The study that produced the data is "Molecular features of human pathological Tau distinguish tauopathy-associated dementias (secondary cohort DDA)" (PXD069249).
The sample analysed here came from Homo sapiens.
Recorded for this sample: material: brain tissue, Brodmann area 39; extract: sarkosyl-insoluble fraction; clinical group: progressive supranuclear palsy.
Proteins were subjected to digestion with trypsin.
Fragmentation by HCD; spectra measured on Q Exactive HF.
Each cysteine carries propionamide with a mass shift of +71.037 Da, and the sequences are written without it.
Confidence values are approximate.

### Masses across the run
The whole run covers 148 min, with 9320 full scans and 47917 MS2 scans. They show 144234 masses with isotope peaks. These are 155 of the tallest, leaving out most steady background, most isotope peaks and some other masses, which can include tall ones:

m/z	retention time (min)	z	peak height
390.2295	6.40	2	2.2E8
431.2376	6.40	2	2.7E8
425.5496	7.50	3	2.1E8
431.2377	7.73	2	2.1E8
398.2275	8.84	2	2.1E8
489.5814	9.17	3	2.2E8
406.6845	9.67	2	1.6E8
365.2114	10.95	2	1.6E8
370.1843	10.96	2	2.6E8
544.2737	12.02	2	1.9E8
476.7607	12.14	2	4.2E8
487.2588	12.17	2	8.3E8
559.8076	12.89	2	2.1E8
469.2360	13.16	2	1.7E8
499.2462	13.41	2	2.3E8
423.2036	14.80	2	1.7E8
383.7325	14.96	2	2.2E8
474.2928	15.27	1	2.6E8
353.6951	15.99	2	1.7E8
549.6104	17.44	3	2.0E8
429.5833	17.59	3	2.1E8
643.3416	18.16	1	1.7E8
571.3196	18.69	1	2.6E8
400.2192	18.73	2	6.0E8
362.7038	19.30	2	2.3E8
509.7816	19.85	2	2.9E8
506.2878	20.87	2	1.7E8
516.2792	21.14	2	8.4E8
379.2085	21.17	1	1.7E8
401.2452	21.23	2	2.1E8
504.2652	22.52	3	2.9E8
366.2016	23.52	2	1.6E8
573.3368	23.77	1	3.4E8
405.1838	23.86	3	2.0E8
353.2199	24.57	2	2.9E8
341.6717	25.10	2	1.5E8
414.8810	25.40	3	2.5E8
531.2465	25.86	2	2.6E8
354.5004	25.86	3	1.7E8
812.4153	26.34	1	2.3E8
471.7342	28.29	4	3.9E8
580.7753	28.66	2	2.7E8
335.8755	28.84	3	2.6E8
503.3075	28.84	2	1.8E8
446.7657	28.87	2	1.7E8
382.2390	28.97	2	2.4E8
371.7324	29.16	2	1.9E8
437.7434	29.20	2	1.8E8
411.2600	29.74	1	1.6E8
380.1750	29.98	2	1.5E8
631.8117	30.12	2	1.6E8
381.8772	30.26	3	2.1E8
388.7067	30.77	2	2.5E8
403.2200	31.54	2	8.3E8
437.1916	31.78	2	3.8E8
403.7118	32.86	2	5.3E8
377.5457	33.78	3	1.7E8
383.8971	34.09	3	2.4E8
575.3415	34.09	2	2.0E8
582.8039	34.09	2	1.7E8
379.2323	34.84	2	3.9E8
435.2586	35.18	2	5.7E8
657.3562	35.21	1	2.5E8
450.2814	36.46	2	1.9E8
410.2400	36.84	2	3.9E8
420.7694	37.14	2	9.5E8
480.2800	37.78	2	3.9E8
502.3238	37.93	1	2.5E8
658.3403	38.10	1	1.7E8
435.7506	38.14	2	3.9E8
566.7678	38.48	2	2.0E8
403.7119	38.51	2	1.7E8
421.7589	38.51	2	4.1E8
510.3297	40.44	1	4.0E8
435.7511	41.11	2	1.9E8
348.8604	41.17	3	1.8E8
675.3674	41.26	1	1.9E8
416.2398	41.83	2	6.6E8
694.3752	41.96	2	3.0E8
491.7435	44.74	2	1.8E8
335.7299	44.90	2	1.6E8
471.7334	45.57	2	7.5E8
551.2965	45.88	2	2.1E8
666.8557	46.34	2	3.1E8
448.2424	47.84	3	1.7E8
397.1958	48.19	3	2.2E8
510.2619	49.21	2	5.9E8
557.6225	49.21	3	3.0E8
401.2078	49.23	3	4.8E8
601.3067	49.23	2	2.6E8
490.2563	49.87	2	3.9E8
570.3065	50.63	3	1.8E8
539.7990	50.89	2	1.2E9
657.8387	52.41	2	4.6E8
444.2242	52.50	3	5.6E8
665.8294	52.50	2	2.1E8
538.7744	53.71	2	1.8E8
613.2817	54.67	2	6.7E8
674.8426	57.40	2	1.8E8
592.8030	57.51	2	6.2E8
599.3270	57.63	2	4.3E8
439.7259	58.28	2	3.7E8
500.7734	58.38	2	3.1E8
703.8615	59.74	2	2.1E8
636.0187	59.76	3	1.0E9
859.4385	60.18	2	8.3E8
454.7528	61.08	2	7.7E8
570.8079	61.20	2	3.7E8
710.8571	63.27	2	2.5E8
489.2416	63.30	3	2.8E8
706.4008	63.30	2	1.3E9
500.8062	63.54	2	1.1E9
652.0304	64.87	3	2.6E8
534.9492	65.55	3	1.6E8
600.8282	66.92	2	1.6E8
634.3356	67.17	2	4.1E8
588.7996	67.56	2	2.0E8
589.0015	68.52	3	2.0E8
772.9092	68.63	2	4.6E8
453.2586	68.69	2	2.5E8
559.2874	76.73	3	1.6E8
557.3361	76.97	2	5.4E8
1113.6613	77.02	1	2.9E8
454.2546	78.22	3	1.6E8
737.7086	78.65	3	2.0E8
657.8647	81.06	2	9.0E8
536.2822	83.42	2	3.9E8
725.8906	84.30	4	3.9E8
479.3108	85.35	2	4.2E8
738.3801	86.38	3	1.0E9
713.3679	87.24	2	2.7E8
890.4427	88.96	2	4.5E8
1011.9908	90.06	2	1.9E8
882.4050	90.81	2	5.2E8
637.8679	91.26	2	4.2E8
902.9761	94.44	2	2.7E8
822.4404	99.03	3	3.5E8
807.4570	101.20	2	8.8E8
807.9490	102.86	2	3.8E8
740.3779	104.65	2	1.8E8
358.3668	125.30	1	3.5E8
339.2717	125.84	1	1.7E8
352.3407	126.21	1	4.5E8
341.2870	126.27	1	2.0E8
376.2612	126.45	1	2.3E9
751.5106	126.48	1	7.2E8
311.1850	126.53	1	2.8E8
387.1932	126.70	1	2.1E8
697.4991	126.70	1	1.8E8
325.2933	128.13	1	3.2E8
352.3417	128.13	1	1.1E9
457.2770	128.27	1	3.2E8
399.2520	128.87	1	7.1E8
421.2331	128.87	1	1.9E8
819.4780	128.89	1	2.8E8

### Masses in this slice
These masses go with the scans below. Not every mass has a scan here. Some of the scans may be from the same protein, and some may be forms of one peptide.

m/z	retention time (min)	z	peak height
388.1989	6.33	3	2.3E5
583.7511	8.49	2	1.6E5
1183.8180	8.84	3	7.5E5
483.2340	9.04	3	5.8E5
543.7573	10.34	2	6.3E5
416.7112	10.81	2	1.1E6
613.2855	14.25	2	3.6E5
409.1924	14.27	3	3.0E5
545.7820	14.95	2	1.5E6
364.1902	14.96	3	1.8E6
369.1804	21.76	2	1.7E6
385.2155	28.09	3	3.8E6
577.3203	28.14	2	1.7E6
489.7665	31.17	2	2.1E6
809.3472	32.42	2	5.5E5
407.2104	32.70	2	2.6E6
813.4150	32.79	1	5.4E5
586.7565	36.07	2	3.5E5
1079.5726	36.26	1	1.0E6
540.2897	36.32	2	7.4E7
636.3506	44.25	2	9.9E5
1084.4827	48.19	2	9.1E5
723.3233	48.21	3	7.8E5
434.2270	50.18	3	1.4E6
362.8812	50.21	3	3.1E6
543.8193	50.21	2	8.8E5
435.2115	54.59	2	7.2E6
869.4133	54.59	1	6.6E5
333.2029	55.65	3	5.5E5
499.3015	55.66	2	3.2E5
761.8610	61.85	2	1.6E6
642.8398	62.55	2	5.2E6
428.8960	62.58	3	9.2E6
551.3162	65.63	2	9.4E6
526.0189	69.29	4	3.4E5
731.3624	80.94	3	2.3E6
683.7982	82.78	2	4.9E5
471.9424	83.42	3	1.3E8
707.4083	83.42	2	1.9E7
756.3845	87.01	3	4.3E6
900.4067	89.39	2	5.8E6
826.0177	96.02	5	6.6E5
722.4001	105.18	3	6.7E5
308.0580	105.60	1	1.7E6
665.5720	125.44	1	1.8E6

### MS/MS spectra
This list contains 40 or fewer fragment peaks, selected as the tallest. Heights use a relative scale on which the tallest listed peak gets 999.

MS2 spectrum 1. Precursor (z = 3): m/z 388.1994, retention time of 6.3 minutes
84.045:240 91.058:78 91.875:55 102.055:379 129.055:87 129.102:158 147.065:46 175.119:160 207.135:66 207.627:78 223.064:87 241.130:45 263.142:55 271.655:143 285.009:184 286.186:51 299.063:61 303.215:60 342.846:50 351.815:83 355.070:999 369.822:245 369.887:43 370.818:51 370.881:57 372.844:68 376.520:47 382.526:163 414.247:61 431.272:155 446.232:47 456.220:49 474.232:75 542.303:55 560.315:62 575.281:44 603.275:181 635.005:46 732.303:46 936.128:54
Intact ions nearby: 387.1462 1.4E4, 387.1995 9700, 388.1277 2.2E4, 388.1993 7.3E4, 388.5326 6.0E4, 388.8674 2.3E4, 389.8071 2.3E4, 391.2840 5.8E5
Peptide matches:
1. TRESEEQKR - 0.99
Ion assignments:
* 84.045 = E-H2O immonium
* 102.055 = E immonium
* 175.119 = y1+
* 207.627 = y3-NH3++
* 241.130 = b2-NH3+
* 271.655 = y4-H2O++
* 286.186 = y2-NH3+
* 303.215 = y2+
* 382.526 = precursor-NH3+++
* 414.247 = y3-NH3+
* 431.272 = y3+
* 456.220 = b4-H2O+
* 474.232 = b4+
* 542.303 = y4-H2O+
* 560.315 = y4+
* 575.281 = a5+
* 603.275 = b5+

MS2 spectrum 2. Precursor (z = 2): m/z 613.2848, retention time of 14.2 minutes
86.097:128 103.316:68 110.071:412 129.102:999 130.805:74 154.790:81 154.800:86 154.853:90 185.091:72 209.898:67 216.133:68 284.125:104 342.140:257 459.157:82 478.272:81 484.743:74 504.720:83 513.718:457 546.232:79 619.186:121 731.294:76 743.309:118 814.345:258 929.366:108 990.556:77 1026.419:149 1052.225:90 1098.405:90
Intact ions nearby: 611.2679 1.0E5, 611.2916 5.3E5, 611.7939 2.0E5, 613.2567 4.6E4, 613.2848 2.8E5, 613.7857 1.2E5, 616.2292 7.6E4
Peptide matches:
1. KAPDAGGCLHAD - 0.90
Ion assignments:
* 86.097 = L/I immonium
* 110.071 = H immonium
* 284.125 = int(APD)
* 342.140 = y3+
* 504.720 = y10-H2O++
* 513.718 = y10++
* 743.309 = y7+
* 814.345 = y8+
* 929.366 = y9+
* 1026.419 = y10+

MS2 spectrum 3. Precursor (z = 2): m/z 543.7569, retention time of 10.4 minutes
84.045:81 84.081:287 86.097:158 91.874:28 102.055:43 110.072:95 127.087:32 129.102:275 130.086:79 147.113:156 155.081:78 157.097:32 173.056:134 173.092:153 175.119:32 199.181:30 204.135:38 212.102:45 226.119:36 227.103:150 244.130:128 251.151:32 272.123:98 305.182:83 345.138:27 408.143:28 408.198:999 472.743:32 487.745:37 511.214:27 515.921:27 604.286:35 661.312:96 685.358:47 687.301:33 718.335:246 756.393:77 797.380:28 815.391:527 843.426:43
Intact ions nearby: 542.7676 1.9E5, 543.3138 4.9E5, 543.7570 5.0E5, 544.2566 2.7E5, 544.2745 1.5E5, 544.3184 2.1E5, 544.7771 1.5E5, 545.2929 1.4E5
Peptide matches:
1. DGVPGGP[Oxidation]GETGK - 0.70
2. something else - 0.30
Ion assignments:
* 84.045 = E-H2O immonium
* 84.081 = K-NH3 immonium
* 102.055 = E immonium
* 127.087 = int(PG-CO)
* 129.102 = y1-H2O+
* 130.086 = y1-NH3+
* 147.113 = y1+
* 155.081 = int(PG)
* 157.097 = int(GV)
* 173.056 = b2+
* 204.135 = y2+
* 212.102 = int(PGG)
* 244.130 = a3+
* 272.123 = b3+
* 305.182 = y3+
* 345.138 = int(GETG)
* 408.198 = y9++
* 511.214 = int(PGGP[Oxidation]GE)
* 604.286 = y6+
* 661.312 = y7+
* 718.335 = y8+
* 797.380 = y9-H2O+
* 815.391 = y9+

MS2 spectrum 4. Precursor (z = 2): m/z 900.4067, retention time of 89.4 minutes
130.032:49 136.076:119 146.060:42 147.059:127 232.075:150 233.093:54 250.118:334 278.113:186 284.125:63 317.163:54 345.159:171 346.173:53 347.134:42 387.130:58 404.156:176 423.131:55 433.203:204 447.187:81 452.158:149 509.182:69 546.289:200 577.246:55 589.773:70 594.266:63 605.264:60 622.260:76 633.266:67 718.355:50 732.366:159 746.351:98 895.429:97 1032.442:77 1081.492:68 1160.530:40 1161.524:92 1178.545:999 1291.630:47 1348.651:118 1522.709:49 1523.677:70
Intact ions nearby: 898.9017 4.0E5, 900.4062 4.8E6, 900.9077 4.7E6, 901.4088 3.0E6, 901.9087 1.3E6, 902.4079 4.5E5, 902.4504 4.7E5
Peptide matches:
1. NYCGLPGEYWLGNDK - 0.99
Ion assignments:
* 136.076 = Y immonium
* 232.075 = int(CG)
* 250.118 = a2+
* 278.113 = b2+
* 284.125 = int(PGE)
* 345.159 = int(CGL)
* 433.203 = y4+
* 447.187 = int(PGEY)
* 452.158 = b3+
* 509.182 = b4+
* 546.289 = y5+
* 589.773 = y10++
* 594.266 = a5+
* 622.260 = b5+
* 633.266 = int(PGEYW)
* 732.366 = y6+
* 746.351 = int(PGEYWL)
* 895.429 = y7+
* 1081.492 = y9+
* 1160.530 = y10-H2O+
* 1161.524 = y10-NH3+
* 1178.545 = y10+
* 1291.630 = y11+
* 1348.651 = y12+
* 1522.709 = y13+

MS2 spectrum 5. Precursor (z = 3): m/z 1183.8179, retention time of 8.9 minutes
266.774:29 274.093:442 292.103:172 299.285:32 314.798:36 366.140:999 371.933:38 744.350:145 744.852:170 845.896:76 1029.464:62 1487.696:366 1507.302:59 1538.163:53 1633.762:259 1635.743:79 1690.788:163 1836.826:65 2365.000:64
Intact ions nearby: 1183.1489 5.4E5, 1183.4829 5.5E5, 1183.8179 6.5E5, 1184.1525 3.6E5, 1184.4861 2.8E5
Peptide matches: no confident match

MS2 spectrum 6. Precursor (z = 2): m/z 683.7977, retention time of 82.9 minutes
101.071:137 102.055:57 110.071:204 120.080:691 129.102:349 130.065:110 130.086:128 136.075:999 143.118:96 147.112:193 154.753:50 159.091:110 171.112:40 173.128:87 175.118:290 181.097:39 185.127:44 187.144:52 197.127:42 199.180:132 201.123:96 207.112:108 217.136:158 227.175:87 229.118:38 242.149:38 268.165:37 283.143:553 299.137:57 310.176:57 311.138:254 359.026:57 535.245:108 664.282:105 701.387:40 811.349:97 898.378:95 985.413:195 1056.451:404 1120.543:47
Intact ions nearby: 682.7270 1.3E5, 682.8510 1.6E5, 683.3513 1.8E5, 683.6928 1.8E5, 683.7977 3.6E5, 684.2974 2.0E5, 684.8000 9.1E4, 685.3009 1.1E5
Peptide matches:
1. YFASSFEWCR - 0.99
Ion assignments:
* 102.055 = E immonium
* 120.080 = F immonium
* 136.075 = Y immonium
* 159.091 = W immonium
* 175.118 = y1+
* 283.143 = a2+
* 311.138 = b2+
* 535.245 = y3+
* 664.282 = y4+
* 811.349 = y5+
* 898.378 = y6+
* 985.413 = y7+
* 1056.451 = y8+

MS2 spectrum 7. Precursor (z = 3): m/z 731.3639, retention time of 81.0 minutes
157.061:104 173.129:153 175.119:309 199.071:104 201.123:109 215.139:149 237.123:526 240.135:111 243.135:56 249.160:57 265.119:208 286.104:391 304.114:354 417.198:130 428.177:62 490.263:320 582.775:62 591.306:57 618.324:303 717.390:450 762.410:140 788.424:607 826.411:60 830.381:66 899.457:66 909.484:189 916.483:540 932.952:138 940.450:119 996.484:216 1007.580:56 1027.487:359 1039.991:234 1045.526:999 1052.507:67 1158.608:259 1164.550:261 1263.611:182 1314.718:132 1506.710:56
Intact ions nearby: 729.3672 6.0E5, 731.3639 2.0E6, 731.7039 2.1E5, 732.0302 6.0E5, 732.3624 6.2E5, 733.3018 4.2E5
Peptide matches:
1. ISGAS[Formyl]EKDIVHSGLAYTMER - 0.35
2. something else - 0.65
Ion assignments:
* 173.129 = a2+
* 175.119 = y1+
* 201.123 = b2+
* 240.135 = b3-H2O+
* 417.198 = y3-H2O+
* 582.775 = y10++
* 940.450 = y8+
* 996.484 = y18++
* 1027.487 = y9+
* 1039.991 = y19++
* 1164.550 = y10+
* 1263.611 = y11+

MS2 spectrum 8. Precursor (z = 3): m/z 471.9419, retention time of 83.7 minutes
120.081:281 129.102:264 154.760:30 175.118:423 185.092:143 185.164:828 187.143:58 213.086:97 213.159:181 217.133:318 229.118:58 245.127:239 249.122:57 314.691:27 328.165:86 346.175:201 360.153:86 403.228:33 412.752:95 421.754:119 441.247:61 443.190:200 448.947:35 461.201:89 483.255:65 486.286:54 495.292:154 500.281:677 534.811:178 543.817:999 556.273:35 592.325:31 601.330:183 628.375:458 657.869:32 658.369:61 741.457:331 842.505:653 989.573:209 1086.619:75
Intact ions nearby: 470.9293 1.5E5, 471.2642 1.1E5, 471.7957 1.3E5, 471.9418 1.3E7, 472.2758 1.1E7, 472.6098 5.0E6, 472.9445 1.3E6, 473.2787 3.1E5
Peptide matches:
1. VLDPFTIKPLDR - 0.99
Ion assignments:
* 120.081 = F immonium
* 175.118 = y1+
* 185.092 = int(DP-CO)
* 185.164 = a2+
* 213.086 = int(DP)
* 213.159 = b2+
* 217.133 = int(PF-CO)
* 229.118 = int(LD)
* 245.127 = int(PF)
* 249.122 = int(FT)
* 314.691 = y5++
* 328.165 = int(PFT-H2O)
* 346.175 = int(PFT)
* 360.153 = int(DPF)
* 403.228 = y3+
* 412.752 = y7-H2O++
* 421.754 = y7++
* 461.201 = int(DPFT)
* 483.255 = y4-NH3+
* 486.286 = y8-H2O++
* 495.292 = y8++
* 500.281 = y4+
* 534.811 = y9-H2O++
* 543.817 = y9++
* 592.325 = y10-H2O++
* 601.330 = y10++
* 628.375 = y5+
* 657.869 = y11++
* 741.457 = y6+
* 842.505 = y7+
* 989.573 = y8+
* 1086.619 = y9+

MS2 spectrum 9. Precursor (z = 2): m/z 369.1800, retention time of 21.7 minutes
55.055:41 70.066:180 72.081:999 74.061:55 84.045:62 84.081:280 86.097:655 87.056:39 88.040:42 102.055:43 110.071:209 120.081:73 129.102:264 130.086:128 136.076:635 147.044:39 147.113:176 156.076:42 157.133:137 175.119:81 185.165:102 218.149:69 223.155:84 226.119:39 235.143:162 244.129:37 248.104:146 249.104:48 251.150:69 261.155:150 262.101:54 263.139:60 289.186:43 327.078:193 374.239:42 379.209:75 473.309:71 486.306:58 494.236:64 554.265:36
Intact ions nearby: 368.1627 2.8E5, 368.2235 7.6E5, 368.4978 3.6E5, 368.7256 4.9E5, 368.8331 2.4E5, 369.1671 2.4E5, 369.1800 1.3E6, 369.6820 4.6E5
Peptide matches:
1. GSVDFGR - 0.30
2. something else - 0.70
Ion assignments:
* 72.081 = V immonium
* 88.040 = D immonium
* 120.081 = F immonium
* 175.119 = y1+
* 226.119 = b3-H2O+
* 244.129 = b3+
* 379.209 = y3+
* 494.236 = y4+

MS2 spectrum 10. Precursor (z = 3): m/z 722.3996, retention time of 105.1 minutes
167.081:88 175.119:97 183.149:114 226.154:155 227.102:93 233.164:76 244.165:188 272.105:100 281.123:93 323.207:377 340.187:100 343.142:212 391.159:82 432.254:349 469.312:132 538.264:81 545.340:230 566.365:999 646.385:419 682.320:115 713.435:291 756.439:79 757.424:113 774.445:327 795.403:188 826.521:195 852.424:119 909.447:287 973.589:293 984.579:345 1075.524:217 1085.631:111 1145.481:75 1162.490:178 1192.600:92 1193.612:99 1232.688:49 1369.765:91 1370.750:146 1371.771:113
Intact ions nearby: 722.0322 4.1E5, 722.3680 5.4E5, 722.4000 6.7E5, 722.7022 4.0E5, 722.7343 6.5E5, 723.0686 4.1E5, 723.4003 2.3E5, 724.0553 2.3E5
Peptide matches:
1. CPAPELLGGPSVFLFPPKPK - 0.99
Ion assignments:
* 226.154 = y2-H2O+
* 227.102 = int(PE)
* 244.165 = y2+
* 272.105 = b2+
* 323.207 = int(PPK)
* 340.187 = int(PEL)
* 343.142 = b3+
* 469.312 = y4+
* 566.365 = y5+
* 682.320 = b6+
* 713.435 = y6+
* 795.403 = b7+
* 826.521 = y7+
* 852.424 = b8+
* 909.447 = b9+
* 973.589 = y8+
* 1075.524 = b11-H2O+
* 1192.600 = b12+
* 1193.612 = b12+ isotope
Likely interfering peptide: ESGYNMIHFTPLQTLGLSR [z=3] - y1+ 175.119, y4+ 432.254, y5+ 545.340, y6+ 646.385, y7+ 774.445, y9+ 984.579, y10+ 1085.631

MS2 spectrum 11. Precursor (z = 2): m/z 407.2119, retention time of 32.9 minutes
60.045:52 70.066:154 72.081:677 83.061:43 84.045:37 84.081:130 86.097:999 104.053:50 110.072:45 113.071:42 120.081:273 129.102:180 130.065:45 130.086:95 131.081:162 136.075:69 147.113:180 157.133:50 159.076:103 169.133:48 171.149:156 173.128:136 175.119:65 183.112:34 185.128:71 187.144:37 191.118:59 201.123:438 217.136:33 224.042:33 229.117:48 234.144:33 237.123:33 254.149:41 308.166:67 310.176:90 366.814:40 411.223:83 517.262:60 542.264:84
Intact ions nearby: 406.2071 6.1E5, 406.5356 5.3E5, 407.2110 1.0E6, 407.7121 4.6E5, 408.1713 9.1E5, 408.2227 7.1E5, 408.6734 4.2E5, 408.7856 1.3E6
Peptide matches:
1. ASLMTYK - 0.99
Ion assignments:
* 60.045 = S immonium
* 84.081 = K-NH3 immonium
* 86.097 = L/I immonium
* 104.053 = M immonium
* 129.102 = y1-H2O+
* 130.086 = y1-NH3+
* 131.081 = a2+
* 136.075 = Y immonium
* 147.113 = y1+
* 159.076 = b2+
* 254.149 = b3-H2O+
* 310.176 = y2+
* 411.223 = y3+
* 542.264 = y4+

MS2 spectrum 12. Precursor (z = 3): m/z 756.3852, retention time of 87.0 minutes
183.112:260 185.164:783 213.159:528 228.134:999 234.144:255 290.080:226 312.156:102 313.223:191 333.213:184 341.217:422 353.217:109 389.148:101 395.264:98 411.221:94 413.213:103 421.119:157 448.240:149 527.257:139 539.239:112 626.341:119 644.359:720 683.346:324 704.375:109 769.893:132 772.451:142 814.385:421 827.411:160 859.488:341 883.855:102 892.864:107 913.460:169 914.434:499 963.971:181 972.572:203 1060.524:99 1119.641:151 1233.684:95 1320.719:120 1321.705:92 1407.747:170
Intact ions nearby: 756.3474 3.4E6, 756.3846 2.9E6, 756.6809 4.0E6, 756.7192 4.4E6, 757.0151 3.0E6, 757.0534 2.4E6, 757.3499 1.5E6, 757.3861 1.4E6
Peptide matches:
1. GAVLVCDMSSNFLSKPVDVSK - 0.99
Ion assignments:
* 185.164 = int(VL-CO)
* 213.159 = int(VL)
* 228.134 = b3+
* 234.144 = y2+
* 290.080 = int(CD)
* 312.156 = int(PVD)
* 313.223 = a4+
* 333.213 = y3+
* 341.217 = b4+
* 389.148 = int(VCD)
* 411.221 = int(PVDV)
* 421.119 = int(CDM)
* 448.240 = y4+
* 644.359 = y6+
* 704.375 = y13++
* 769.893 = y14++
* 772.451 = y7+
* 827.411 = y15++
* 859.488 = y8+
* 914.434 = y16++
* 963.971 = y17++
* 972.572 = y9+
* 1119.641 = y10+
* 1233.684 = y11+
* 1320.719 = y12+
* 1407.747 = y13+

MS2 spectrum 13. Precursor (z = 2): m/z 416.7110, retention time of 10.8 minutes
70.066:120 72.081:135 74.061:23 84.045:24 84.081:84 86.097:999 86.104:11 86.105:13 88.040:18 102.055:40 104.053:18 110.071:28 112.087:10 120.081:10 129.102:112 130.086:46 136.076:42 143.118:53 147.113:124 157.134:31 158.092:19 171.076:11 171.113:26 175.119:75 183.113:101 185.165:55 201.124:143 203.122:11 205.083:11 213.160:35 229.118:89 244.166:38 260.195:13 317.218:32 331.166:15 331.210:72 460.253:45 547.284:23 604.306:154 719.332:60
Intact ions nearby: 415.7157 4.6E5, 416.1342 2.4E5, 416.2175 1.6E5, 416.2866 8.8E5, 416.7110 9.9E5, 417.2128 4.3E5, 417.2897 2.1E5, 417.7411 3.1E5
Peptide matches:
1. LDGSEGVR - 0.99
Ion assignments:
* 72.081 = V immonium
* 84.045 = E-H2O immonium
* 86.097 = L/I immonium
* 88.040 = D immonium
* 102.055 = E immonium
* 112.087 = R-NH3 immonium
* 158.092 = y1-NH3+
* 175.119 = y1+
* 201.124 = a2+
* 229.118 = b2+
* 331.210 = y3+
* 460.253 = y4+
* 547.284 = y5+
* 604.306 = y6+
* 719.332 = y7+

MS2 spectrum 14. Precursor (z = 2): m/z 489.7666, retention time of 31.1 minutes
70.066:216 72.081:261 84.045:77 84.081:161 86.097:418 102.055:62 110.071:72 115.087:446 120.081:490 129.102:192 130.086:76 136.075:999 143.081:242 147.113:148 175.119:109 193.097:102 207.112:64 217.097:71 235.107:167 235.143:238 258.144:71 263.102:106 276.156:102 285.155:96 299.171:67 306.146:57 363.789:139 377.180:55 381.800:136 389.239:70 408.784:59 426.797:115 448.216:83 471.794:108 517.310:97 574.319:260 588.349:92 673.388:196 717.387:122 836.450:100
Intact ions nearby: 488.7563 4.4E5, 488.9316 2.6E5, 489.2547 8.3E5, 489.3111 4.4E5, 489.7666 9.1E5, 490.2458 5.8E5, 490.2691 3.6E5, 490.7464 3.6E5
Peptide matches:
1. AAYVNAIEK - 0.99
Ion assignments:
* 72.081 = V immonium
* 84.045 = E-H2O immonium
* 84.081 = K-NH3 immonium
* 86.097 = L/I immonium
* 102.055 = E immonium
* 115.087 = a2+
* 129.102 = y1-H2O+
* 130.086 = y1-NH3+
* 136.075 = Y immonium
* 143.081 = b2+
* 147.113 = y1+
* 207.112 = int(AY-CO)
* 235.107 = int(AY)
* 258.144 = y2-H2O+
* 276.156 = y2+
* 285.155 = int(VNA)
* 299.171 = int(NAI)
* 306.146 = b3+
* 377.180 = int(YVN)
* 389.239 = y3+
* 448.216 = int(AYVN)
* 574.319 = y5+
* 673.388 = y6+
* 836.450 = y7+

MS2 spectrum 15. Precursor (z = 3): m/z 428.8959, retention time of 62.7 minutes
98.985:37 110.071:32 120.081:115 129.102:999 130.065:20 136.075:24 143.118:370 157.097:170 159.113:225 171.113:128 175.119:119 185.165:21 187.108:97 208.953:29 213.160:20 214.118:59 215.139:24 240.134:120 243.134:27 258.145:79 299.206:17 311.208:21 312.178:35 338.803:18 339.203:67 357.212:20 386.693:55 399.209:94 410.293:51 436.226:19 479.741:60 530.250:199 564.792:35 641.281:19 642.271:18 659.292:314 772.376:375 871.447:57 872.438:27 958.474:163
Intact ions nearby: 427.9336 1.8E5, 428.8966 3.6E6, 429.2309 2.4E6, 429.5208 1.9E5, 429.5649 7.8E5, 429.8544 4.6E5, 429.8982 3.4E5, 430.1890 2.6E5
Peptide matches:
1. GVGISVLEMSHR - 0.99
Ion assignments:
* 110.071 = H immonium
* 129.102 = a2+
* 143.118 = int(GI-CO)
* 157.097 = b2+
* 159.113 = int(SV-CO)
* 171.113 = int(GI)
* 175.119 = y1+
* 185.165 = int(VL-CO)
* 187.108 = int(SV)
* 213.160 = int(VL)
* 214.118 = b3+
* 215.139 = int(LE-CO)
* 240.134 = int(GIS-H2O)
* 243.134 = int(LE)
* 258.145 = int(GIS)
* 312.178 = y2+
* 357.212 = int(VGIS)
* 386.693 = y6++
* 399.209 = y3+
* 436.226 = y7++
* 479.741 = y8++
* 530.250 = y4+
* 564.792 = y10++
* 641.281 = y5-H2O+
* 642.271 = y5-NH3+
* 659.292 = y5+
* 772.376 = y6+
* 871.447 = y7+
* 958.474 = y8+

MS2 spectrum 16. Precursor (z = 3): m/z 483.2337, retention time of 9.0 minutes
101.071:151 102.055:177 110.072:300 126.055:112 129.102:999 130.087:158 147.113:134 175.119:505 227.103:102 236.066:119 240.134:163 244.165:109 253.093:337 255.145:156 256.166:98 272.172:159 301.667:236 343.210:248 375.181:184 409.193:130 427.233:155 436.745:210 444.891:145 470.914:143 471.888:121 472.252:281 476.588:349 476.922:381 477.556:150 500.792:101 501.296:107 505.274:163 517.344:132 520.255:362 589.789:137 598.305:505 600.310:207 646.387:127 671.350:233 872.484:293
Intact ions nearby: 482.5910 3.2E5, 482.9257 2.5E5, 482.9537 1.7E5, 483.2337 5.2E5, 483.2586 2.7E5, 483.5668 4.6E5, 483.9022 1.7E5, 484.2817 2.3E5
Peptide matches:
1. DHRPPCAQEAPR - 0.99
Ion assignments:
* 101.071 = Q immonium
* 102.055 = E immonium
* 110.072 = H immonium
* 175.119 = y1+
* 253.093 = b2+
* 255.145 = y2-NH3+
* 272.172 = y2+
* 343.210 = y3+
* 409.193 = b3+
* 444.891 = y11+++
* 472.252 = y4+
* 477.556 = precursor-NH3+++
* 520.255 = y9++
* 589.789 = y10-NH3++
* 598.305 = y10++
* 600.310 = y5+
* 671.350 = y6+

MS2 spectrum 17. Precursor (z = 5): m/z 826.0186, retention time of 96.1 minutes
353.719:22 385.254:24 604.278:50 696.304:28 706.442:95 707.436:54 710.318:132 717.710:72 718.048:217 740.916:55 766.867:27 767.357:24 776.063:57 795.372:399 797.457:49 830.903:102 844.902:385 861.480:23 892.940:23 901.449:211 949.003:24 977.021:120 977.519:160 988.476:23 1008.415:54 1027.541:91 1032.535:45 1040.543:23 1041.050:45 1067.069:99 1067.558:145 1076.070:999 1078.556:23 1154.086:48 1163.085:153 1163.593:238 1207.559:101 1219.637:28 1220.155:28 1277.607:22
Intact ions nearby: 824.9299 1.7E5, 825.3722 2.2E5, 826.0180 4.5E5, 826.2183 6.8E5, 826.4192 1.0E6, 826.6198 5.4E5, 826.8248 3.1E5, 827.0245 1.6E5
Peptide matches:
1. KAPDAGGCLHADPDLGVLCPTGCQLQEALLQQERPIR - 0.90
Ion assignments:
* 385.254 = y3+
* 604.278 = b12++
* 710.318 = b14++
* 717.710 = y18+++
* 740.916 = y12++
* 766.867 = b15++
* 795.372 = b16++
* 797.457 = y13++
* 844.902 = b17++
* 861.480 = y14++
* 892.940 = b18-NH3++
* 901.449 = b18++
* 977.021 = y16++
* 977.519 = y16++ isotope
* 988.476 = b19++
* 1027.541 = y17++
* 1067.069 = y18-H2O++
* 1067.558 = y18-NH3++
* 1076.070 = y18++
* 1154.086 = y19-H2O++
* 1163.085 = y19++
* 1163.593 = y19++ isotope
* 1207.559 = b12+
* 1219.637 = y20++

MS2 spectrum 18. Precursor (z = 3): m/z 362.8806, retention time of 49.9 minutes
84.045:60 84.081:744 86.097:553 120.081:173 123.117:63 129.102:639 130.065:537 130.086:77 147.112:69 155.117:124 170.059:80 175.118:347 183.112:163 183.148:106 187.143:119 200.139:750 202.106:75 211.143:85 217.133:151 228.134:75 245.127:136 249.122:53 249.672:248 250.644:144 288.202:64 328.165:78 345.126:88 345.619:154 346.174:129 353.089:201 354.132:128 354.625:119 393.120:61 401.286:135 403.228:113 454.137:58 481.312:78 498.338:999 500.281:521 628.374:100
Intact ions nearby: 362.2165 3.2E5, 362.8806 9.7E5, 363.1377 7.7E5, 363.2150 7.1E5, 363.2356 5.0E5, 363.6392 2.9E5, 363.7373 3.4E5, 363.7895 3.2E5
Against scan 8, the neutral mass is about 327.18 Da lighter. The peaks in common include scan 8's y1+, y3+, y4+ and y5+.
Peptide matches:
1. PFTIKPLDR - 0.99
Ion assignments:
* 84.081 = K-NH3 immonium
* 86.097 = L/I immonium
* 120.081 = F immonium
* 175.118 = y1+
* 217.133 = a2+
* 245.127 = b2+
* 250.644 = y4++
* 328.165 = b3-H2O+
* 346.174 = b3+
* 403.228 = y3+
* 500.281 = y4+
* 628.374 = y5+

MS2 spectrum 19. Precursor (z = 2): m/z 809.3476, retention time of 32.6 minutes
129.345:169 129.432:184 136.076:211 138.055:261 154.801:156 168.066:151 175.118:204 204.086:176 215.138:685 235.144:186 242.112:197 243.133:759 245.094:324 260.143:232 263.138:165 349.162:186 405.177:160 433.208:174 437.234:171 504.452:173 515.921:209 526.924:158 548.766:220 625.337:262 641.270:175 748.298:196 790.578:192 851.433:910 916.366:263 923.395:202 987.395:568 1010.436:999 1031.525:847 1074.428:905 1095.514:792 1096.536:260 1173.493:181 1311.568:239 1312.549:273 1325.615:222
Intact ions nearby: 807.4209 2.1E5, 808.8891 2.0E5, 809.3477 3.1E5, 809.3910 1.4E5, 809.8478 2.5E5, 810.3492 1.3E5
Peptide matches:
1. LESDVSAQM[Oxidation]EYCR - 0.99
Ion assignments:
* 136.076 = Y immonium
* 175.118 = y1+
* 215.138 = a2+
* 243.133 = b2+
* 349.162 = y2+
* 641.270 = y4+
* 916.366 = y6+
* 923.395 = y7-CH4SO+
* 987.395 = y7+
* 1010.436 = y8-CH4SO+
* 1074.428 = y8+
* 1173.493 = y9+

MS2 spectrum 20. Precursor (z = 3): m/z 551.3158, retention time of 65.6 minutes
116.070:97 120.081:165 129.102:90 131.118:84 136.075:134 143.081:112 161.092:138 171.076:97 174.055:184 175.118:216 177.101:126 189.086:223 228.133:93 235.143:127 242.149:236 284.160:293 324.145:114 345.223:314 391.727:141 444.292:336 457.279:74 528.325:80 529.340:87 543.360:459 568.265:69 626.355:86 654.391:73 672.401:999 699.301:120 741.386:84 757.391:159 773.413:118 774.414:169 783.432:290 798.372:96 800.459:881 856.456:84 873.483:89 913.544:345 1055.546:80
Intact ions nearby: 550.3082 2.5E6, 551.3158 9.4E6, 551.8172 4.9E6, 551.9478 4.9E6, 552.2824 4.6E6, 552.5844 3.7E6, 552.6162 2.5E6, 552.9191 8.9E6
Peptide matches: not identified

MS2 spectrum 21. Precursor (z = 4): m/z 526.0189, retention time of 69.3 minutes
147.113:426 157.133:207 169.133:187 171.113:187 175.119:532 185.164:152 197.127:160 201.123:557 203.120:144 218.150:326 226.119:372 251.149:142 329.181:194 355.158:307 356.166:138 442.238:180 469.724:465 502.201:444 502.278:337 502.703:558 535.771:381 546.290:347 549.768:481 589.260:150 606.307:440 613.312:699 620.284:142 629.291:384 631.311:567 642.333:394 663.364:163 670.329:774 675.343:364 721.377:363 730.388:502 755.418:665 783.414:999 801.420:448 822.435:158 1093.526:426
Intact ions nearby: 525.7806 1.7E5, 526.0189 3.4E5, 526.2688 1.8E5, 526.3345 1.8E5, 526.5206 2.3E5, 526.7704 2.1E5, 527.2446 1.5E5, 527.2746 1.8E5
Peptide matches:
1. AVDRPMLPQEYAVEAHFK - 0.99
Ion assignments:
* 147.113 = y1+
* 171.113 = b2+
* 355.158 = int(PQE)
* 442.238 = b4+
* 502.278 = y4+
* 589.260 = int(PQEYA)
* 613.312 = y5-H2O+
* 631.311 = y5+
* 642.333 = a6+
* 670.329 = b6+
* 730.388 = y6+
* 755.418 = a7+
* 783.414 = b7+
* 801.420 = y7+
* 1093.526 = y9+

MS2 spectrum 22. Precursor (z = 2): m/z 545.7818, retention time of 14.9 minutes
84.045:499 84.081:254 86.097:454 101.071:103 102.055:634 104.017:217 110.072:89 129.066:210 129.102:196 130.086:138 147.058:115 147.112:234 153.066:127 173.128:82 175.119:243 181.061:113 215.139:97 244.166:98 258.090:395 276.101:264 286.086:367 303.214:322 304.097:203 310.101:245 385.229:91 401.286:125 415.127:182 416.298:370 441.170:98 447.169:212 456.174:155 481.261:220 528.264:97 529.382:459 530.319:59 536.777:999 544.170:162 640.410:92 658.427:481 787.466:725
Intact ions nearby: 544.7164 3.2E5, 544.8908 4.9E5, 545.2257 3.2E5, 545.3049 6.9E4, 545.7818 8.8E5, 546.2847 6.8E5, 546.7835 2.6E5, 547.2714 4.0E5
Peptide matches:
1. ECEEIIRK - 0.99
Ion assignments:
* 84.045 = E-H2O immonium
* 84.081 = K-NH3 immonium
* 86.097 = L/I immonium
* 102.055 = a1+
* 129.102 = y1-H2O+
* 130.086 = y1-NH3+
* 147.112 = y1+
* 276.101 = a2+
* 286.086 = b2-H2O+
* 303.214 = y2+
* 304.097 = b2+
* 385.229 = y6-H2O++
* 415.127 = b3-H2O+
* 416.298 = y3+
* 481.261 = y7++
* 529.382 = y4+
* 536.777 = precursor-H2O++
* 544.170 = b4-H2O+
* 640.410 = y5-H2O+
* 658.427 = y5+
* 787.466 = y6+

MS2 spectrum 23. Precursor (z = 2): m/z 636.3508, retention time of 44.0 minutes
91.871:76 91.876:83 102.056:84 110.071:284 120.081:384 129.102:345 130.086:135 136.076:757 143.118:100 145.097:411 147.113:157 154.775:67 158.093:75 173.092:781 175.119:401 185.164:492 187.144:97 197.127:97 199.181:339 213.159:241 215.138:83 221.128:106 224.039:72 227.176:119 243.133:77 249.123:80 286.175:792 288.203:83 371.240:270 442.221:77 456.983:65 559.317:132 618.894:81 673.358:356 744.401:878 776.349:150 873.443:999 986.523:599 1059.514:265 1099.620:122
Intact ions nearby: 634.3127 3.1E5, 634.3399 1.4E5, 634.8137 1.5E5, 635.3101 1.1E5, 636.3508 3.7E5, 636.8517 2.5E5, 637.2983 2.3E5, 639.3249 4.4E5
Peptide matches:
1. TALLEANSTPVR - 0.99
Ion assignments:
* 102.056 = E immonium
* 145.097 = a2+
* 158.093 = y1-NH3+
* 173.092 = b2+
* 175.119 = y1+
* 197.127 = int(PV)
* 199.181 = int(LL-CO)
* 215.138 = int(LE-CO)
* 227.176 = int(LL)
* 243.133 = int(LE)
* 286.175 = b3+
* 371.240 = y3+
* 559.317 = y5+
* 673.358 = y6+
* 744.401 = y7+
* 873.443 = y8+
* 986.523 = y9+
* 1099.620 = y10+

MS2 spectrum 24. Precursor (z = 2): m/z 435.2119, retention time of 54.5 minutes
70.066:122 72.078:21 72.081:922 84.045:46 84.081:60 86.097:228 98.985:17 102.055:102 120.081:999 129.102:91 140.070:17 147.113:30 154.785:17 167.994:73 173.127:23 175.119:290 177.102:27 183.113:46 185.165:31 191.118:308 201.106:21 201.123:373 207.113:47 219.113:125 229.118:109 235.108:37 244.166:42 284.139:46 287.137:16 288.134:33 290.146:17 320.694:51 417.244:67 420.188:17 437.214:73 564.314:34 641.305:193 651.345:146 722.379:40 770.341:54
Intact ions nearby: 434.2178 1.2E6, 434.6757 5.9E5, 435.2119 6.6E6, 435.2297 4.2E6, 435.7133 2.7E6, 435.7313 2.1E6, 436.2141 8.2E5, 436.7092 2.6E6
Peptide matches:
1. VEGFFDR - 0.95
Ion assignments:
* 72.081 = V immonium
* 84.045 = E-H2O immonium
* 102.055 = E immonium
* 120.081 = F immonium
* 175.119 = y1+
* 201.123 = a2+
* 229.118 = b2+
* 290.146 = y2+
* 420.188 = y3-NH3+
* 437.214 = y3+
* 641.305 = y5+
* 770.341 = y6+

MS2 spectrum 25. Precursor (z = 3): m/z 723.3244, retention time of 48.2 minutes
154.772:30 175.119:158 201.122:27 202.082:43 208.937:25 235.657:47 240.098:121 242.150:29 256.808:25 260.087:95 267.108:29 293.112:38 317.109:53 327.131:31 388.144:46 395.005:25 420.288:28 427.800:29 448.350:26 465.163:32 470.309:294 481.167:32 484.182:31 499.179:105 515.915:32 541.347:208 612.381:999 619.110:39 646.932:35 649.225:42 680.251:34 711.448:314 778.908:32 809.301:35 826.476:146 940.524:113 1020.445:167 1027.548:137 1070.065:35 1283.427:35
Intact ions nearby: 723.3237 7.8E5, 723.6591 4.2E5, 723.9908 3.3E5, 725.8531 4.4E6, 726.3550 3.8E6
Peptide matches:
1. EQSGDYECSASNDVAAPVVR - 0.99
Ion assignments:
* 175.119 = y1+
* 202.082 = int(SN)
* 235.657 = y4++
* 240.098 = b2-H2O+
* 242.150 = int(VAA)
* 260.087 = int(SGD)
* 293.112 = int(YE)
* 317.109 = int(SND)
* 327.131 = b3-H2O+
* 388.144 = int(QSGD)
* 465.163 = int(GDYE)
* 470.309 = y4+
* 499.179 = b5-H2O+
* 541.347 = y5+
* 612.381 = y6+
* 680.251 = b6+
* 711.448 = y7+
* 809.301 = b7+
* 826.476 = y8+
* 940.524 = y9+
* 1027.548 = y10+

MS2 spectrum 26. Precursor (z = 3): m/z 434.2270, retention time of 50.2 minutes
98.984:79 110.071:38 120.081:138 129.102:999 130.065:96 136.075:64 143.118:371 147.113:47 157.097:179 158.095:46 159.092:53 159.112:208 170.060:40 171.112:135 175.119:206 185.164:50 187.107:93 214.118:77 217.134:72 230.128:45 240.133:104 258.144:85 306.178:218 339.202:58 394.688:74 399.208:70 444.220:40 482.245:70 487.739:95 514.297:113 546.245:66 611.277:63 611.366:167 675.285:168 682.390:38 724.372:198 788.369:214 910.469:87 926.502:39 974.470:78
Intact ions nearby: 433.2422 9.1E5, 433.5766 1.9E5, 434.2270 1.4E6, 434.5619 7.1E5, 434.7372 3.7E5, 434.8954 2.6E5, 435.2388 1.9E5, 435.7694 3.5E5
Relative to scan 15, this peptide measures about 15.99 Da heavier. Recurring here: that scan's b2+, b3+, y1+ and y3+. Shifted by that mass, divided by the ion's charge: scan 15's y4+ to 546.245, y5+ to 675.285, y6+ to 788.369, y6++ to 394.688, y7++ to 444.220.
Peptide matches:
1. GVGISVLEM[Oxidation]SHR - 0.99
Ion assignments:
* 110.071 = H immonium
* 129.102 = a2+
* 143.118 = int(GI-CO)
* 157.097 = b2+
* 159.112 = int(SV-CO)
* 171.112 = int(GI)
* 175.119 = y1+
* 187.107 = int(SV)
* 214.118 = b3+
* 240.133 = int(GIS-H2O)
* 258.144 = int(GIS)
* 394.688 = y6++
* 399.208 = y3+
* 444.220 = y7++
* 482.245 = y4-CH4SO+
* 487.739 = y8++
* 546.245 = y4+
* 675.285 = y5+
* 724.372 = y6-CH4SO+
* 788.369 = y6+
* 910.469 = y8-CH4SO+
* 974.470 = y8+

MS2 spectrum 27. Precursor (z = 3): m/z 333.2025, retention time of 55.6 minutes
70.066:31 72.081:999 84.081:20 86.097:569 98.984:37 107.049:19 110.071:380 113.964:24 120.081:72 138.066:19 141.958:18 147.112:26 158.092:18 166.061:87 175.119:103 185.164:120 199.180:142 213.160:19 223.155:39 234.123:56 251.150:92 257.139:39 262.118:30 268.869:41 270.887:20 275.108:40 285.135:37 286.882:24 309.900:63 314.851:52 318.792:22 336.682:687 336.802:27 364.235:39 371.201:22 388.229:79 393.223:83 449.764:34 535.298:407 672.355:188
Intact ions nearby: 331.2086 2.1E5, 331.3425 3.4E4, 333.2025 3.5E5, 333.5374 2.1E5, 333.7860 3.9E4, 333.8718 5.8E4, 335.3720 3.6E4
Peptide matches:
1. VLIHFNVR - 0.99
Ion assignments:
* 72.081 = V immonium
* 86.097 = L/I immonium
* 110.071 = H immonium
* 120.081 = F immonium
* 158.092 = y1-NH3+
* 175.119 = y1+
* 185.164 = a2+
* 213.160 = b2+
* 223.155 = int(IH-CO)
* 234.123 = int(FN-CO)
* 251.150 = int(IH)
* 257.139 = int(HF-CO)
* 262.118 = int(FN)
* 285.135 = int(HF)
* 336.682 = y5++
* 364.235 = int(LIH)
* 371.201 = y3-NH3+
* 388.229 = y3+
* 393.223 = y6++
* 449.764 = y7++
* 535.298 = y4+
* 672.355 = y5+

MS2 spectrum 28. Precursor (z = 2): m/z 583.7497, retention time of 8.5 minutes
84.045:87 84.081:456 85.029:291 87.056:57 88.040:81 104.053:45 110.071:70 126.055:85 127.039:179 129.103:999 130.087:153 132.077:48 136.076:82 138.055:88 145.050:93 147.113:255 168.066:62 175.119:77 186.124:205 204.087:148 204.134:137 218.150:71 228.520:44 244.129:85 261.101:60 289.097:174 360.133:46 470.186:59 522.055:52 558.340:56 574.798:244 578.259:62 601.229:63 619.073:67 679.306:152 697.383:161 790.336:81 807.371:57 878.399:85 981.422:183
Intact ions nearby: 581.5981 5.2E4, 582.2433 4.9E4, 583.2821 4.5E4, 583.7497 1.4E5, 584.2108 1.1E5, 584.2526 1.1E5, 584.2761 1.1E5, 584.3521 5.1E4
Peptide matches:
1. NCAQGEGSMAK - 0.99
Ion assignments:
* 84.045 = E-H2O immonium
* 84.081 = K-NH3 immonium
* 87.056 = a1+
* 104.053 = M immonium
* 129.103 = y1-H2O+
* 130.087 = y1-NH3+
* 147.113 = y1+
* 218.150 = y2+
* 261.101 = a2+
* 289.097 = b2+
* 360.133 = b3+
* 470.186 = b4-H2O+
* 679.306 = y7+
* 790.336 = y8-NH3+
* 807.371 = y8+
* 878.399 = y9+

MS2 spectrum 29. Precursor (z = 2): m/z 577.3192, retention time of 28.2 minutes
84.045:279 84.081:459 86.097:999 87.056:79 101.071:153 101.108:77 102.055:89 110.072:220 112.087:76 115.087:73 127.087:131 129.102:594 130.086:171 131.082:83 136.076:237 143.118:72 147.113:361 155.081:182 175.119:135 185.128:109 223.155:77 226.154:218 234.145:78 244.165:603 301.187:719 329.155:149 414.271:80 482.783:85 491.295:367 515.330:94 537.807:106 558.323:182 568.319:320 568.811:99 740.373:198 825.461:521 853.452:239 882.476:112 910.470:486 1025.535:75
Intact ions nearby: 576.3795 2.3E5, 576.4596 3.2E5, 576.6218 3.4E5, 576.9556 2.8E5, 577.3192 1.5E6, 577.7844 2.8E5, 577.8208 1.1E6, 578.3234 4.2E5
Peptide matches:
1. GDRGPIGSIGPK - 0.99
Ion assignments:
* 84.081 = K-NH3 immonium
* 86.097 = L/I immonium
* 101.108 = K immonium
* 112.087 = R-NH3 immonium
* 127.087 = int(GP-CO)
* 129.102 = y1-H2O+
* 130.086 = y1-NH3+
* 147.113 = y1+
* 155.081 = int(GP)
* 226.154 = y2-H2O+
* 244.165 = y2+
* 301.187 = y3+
* 329.155 = b3+
* 414.271 = y4+
* 482.783 = y10-NH3++
* 491.295 = y10++
* 558.323 = y6+
* 568.319 = precursor-H2O++
* 568.811 = precursor-NH3++
* 740.373 = b8+
* 825.461 = a9+
* 853.452 = b9+
* 882.476 = a10+
* 910.470 = b10+

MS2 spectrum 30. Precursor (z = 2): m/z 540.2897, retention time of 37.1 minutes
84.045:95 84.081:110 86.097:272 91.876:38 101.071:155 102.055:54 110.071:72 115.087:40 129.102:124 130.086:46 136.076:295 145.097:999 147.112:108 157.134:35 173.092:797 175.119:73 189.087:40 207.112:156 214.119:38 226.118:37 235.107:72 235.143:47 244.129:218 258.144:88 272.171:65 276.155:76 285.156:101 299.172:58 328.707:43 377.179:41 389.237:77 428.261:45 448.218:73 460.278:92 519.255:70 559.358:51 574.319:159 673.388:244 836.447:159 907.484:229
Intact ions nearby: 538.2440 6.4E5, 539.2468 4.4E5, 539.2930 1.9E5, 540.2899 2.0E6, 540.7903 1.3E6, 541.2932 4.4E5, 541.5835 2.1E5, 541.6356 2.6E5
Against scan 14, the neutral mass is about 101.05 Da heavier. Recurring here: that scan's y1+, y2+, y3+, y5+, y6+ and y7+. Moved by the same mass: that scan's b2+ to 244.129 (b3+ here).
Peptide matches:
1. TAAYVNAIEK - 0.99
Ion assignments:
* 84.045 = E-H2O immonium
* 84.081 = K-NH3 immonium
* 86.097 = L/I immonium
* 102.055 = E immonium
* 129.102 = y1-H2O+
* 130.086 = y1-NH3+
* 136.076 = Y immonium
* 145.097 = a2+
* 147.112 = y1+
* 173.092 = b2+
* 207.112 = int(AY-CO)
* 214.119 = int(VN)
* 226.118 = b3-H2O+
* 235.107 = int(AY)
* 244.129 = b3+
* 258.144 = y2-H2O+
* 276.155 = y2+
* 285.156 = int(VNA)
* 299.172 = int(NAI)
* 377.179 = int(YVN)
* 389.237 = y3+
* 448.218 = int(AYVN)
* 460.278 = y4+
* 574.319 = y5+
* 673.388 = y6+
* 836.447 = y7+
* 907.484 = y8+

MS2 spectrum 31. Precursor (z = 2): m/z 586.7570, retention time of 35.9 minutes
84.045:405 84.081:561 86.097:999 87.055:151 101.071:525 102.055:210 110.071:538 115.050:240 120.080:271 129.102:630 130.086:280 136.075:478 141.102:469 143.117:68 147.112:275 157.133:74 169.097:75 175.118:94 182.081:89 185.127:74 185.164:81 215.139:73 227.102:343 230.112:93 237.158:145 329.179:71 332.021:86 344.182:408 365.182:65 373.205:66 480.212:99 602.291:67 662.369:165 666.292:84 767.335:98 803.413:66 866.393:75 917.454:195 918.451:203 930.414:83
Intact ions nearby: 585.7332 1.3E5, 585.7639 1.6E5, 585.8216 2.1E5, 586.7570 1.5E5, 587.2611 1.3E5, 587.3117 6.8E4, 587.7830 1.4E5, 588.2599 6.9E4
Peptide matches:
1. GGQYTWDM[Oxidation]AK - 0.99
Ion assignments:
* 84.045 = Q-NH3 immonium
* 84.081 = K-NH3 immonium
* 87.055 = a2+
* 101.071 = Q immonium
* 115.050 = b2+
* 129.102 = y1-H2O+
* 130.086 = y1-NH3+
* 136.075 = Y immonium
* 147.112 = y1+
* 365.182 = y3+
* 480.212 = y4+
* 602.291 = y5-CH4SO+
* 666.292 = y5+
* 767.335 = y6+
* 930.414 = y7+

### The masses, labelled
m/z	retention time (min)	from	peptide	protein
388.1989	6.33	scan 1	TRESEEQKR	GLUD1
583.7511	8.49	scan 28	NCAQGEGSMAK	UBE2O
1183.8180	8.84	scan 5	no label	-
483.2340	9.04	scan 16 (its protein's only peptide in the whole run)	DHRPPCAQEAPR	SQSTM1 (rests on one peptide)
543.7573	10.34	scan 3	DGVPGGP[Oxidation]GETGK (uncertain)	COL6A3, if the peptide is right
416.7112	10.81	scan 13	LDGSEGVR	COL6A3
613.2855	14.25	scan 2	KAPDAGGCLHAD	FGB
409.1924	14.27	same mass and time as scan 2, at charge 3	KAPDAGGCLHAD	FGB
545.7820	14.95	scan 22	ECEEIIRK	FGB
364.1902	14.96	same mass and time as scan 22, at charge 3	ECEEIIRK	FGB
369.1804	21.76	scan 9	GSVDFGR (only a guess)	FGB, if the peptide is right
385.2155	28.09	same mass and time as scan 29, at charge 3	GDRGPIGSIGPK	COL6A3
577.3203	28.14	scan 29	GDRGPIGSIGPK	COL6A3
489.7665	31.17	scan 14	AAYVNAIEK	GLUD1 (or a close relative)
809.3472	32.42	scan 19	LESDVSAQM[Oxidation]EYCR	FGB
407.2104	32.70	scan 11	ASLMTYK	GLUD1 (or a close relative)
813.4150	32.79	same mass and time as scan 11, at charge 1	ASLMTYK	GLUD1 (or a close relative)
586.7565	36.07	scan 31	GGQYTWDM[Oxidation]AK	FGB
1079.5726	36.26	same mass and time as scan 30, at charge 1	TAAYVNAIEK	GLUD1 (or a close relative)
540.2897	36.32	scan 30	TAAYVNAIEK	GLUD1 (or a close relative)
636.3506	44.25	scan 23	TALLEANSTPVR	PLEKHB1
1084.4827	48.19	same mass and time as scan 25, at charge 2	EQSGDYECSASNDVAAPVVR	NTM
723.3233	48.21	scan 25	EQSGDYECSASNDVAAPVVR	NTM
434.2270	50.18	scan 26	GVGISVLEM[Oxidation]SHR	PSAT1
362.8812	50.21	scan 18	PFTIKPLDR	TKT
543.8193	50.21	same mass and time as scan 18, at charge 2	PFTIKPLDR	TKT
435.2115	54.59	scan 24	VEGFFDR	GLUD1 (or a close relative)
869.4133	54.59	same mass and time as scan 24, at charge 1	VEGFFDR	GLUD1 (or a close relative)
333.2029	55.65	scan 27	VLIHFNVR	PLEKHB1 (or a close relative)
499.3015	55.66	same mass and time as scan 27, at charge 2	VLIHFNVR	PLEKHB1 (or a close relative)
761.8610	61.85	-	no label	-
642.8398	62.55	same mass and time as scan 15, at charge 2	GVGISVLEMSHR	PSAT1
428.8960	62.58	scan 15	GVGISVLEMSHR	PSAT1
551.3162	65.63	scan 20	no label	-
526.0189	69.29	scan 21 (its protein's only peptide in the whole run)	AVDRPMLPQEYAVEAHFK	ADAP1 (rests on one peptide)
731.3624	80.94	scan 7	ISGAS[Formyl]EKDIVHSGLAYTMER (only a guess)	GLUD1, if the peptide is right
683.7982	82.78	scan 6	YFASSFEWCR	FBXO2
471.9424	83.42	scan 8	VLDPFTIKPLDR	TKT
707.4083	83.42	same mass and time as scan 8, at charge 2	VLDPFTIKPLDR	TKT
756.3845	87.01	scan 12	GAVLVCDMSSNFLSKPVDVSK	PSAT1
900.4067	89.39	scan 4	NYCGLPGEYWLGNDK	FGB
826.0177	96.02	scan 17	KAPDAGGCLHADPDLGVLCPTGCQLQEALLQQERPIR	FGB
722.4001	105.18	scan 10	CPAPELLGGPSVFLFPPKPK	Immunoglobulin gamma-1 heavy chain (P0DOX5) (or a close relative)
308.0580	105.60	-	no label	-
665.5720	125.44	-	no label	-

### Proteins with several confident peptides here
- Scans 1, 11, 14, 24 and 30: 5 peptides of Glutamate dehydrogenase 1, mitochondrial (GLUD1, P00367). These scans cover residues 70-76, 91-99, 165-171 and 536-545 of its 558 residues. 4 of the peptides could also come from a close relative. Scan 7 may belong here too.
- Scans 2, 4, 17, 19, 22 and 31: 6 peptides of Fibrinogen beta chain (FGB, P02675). These scans cover residues 88-124, 212-224, 240-247, 314-328 and 449-458 of its 491 residues. Scan 9 may belong here too.
- Scans 8 and 18: 2 peptides of Transketolase (TKT, P29401). These scans cover residues 531-542 of its 623 residues.
- Scans 12, 15 and 26: 2 peptides of Phosphoserine aminotransferase (PSAT1, Q9Y617). These scans cover residues 34-45 and 170-190 of its 370 residues.
- Scans 13 and 29: 2 peptides of Collagen alpha-3(VI) chain (COL6A3, P12111). These scans cover residues 1034-1041 and 2041-2052 of its 3177 residues. Scan 3 may belong here too.
- Scans 23 and 27: 2 peptides of Isoform 2 of Pleckstrin homology domain-containing family B member 1 (PLEKHB1, Q9UF11-2). These scans cover residues 66-73 and 121-132 of its 208 residues. 1 of the peptides could also come from a close relative.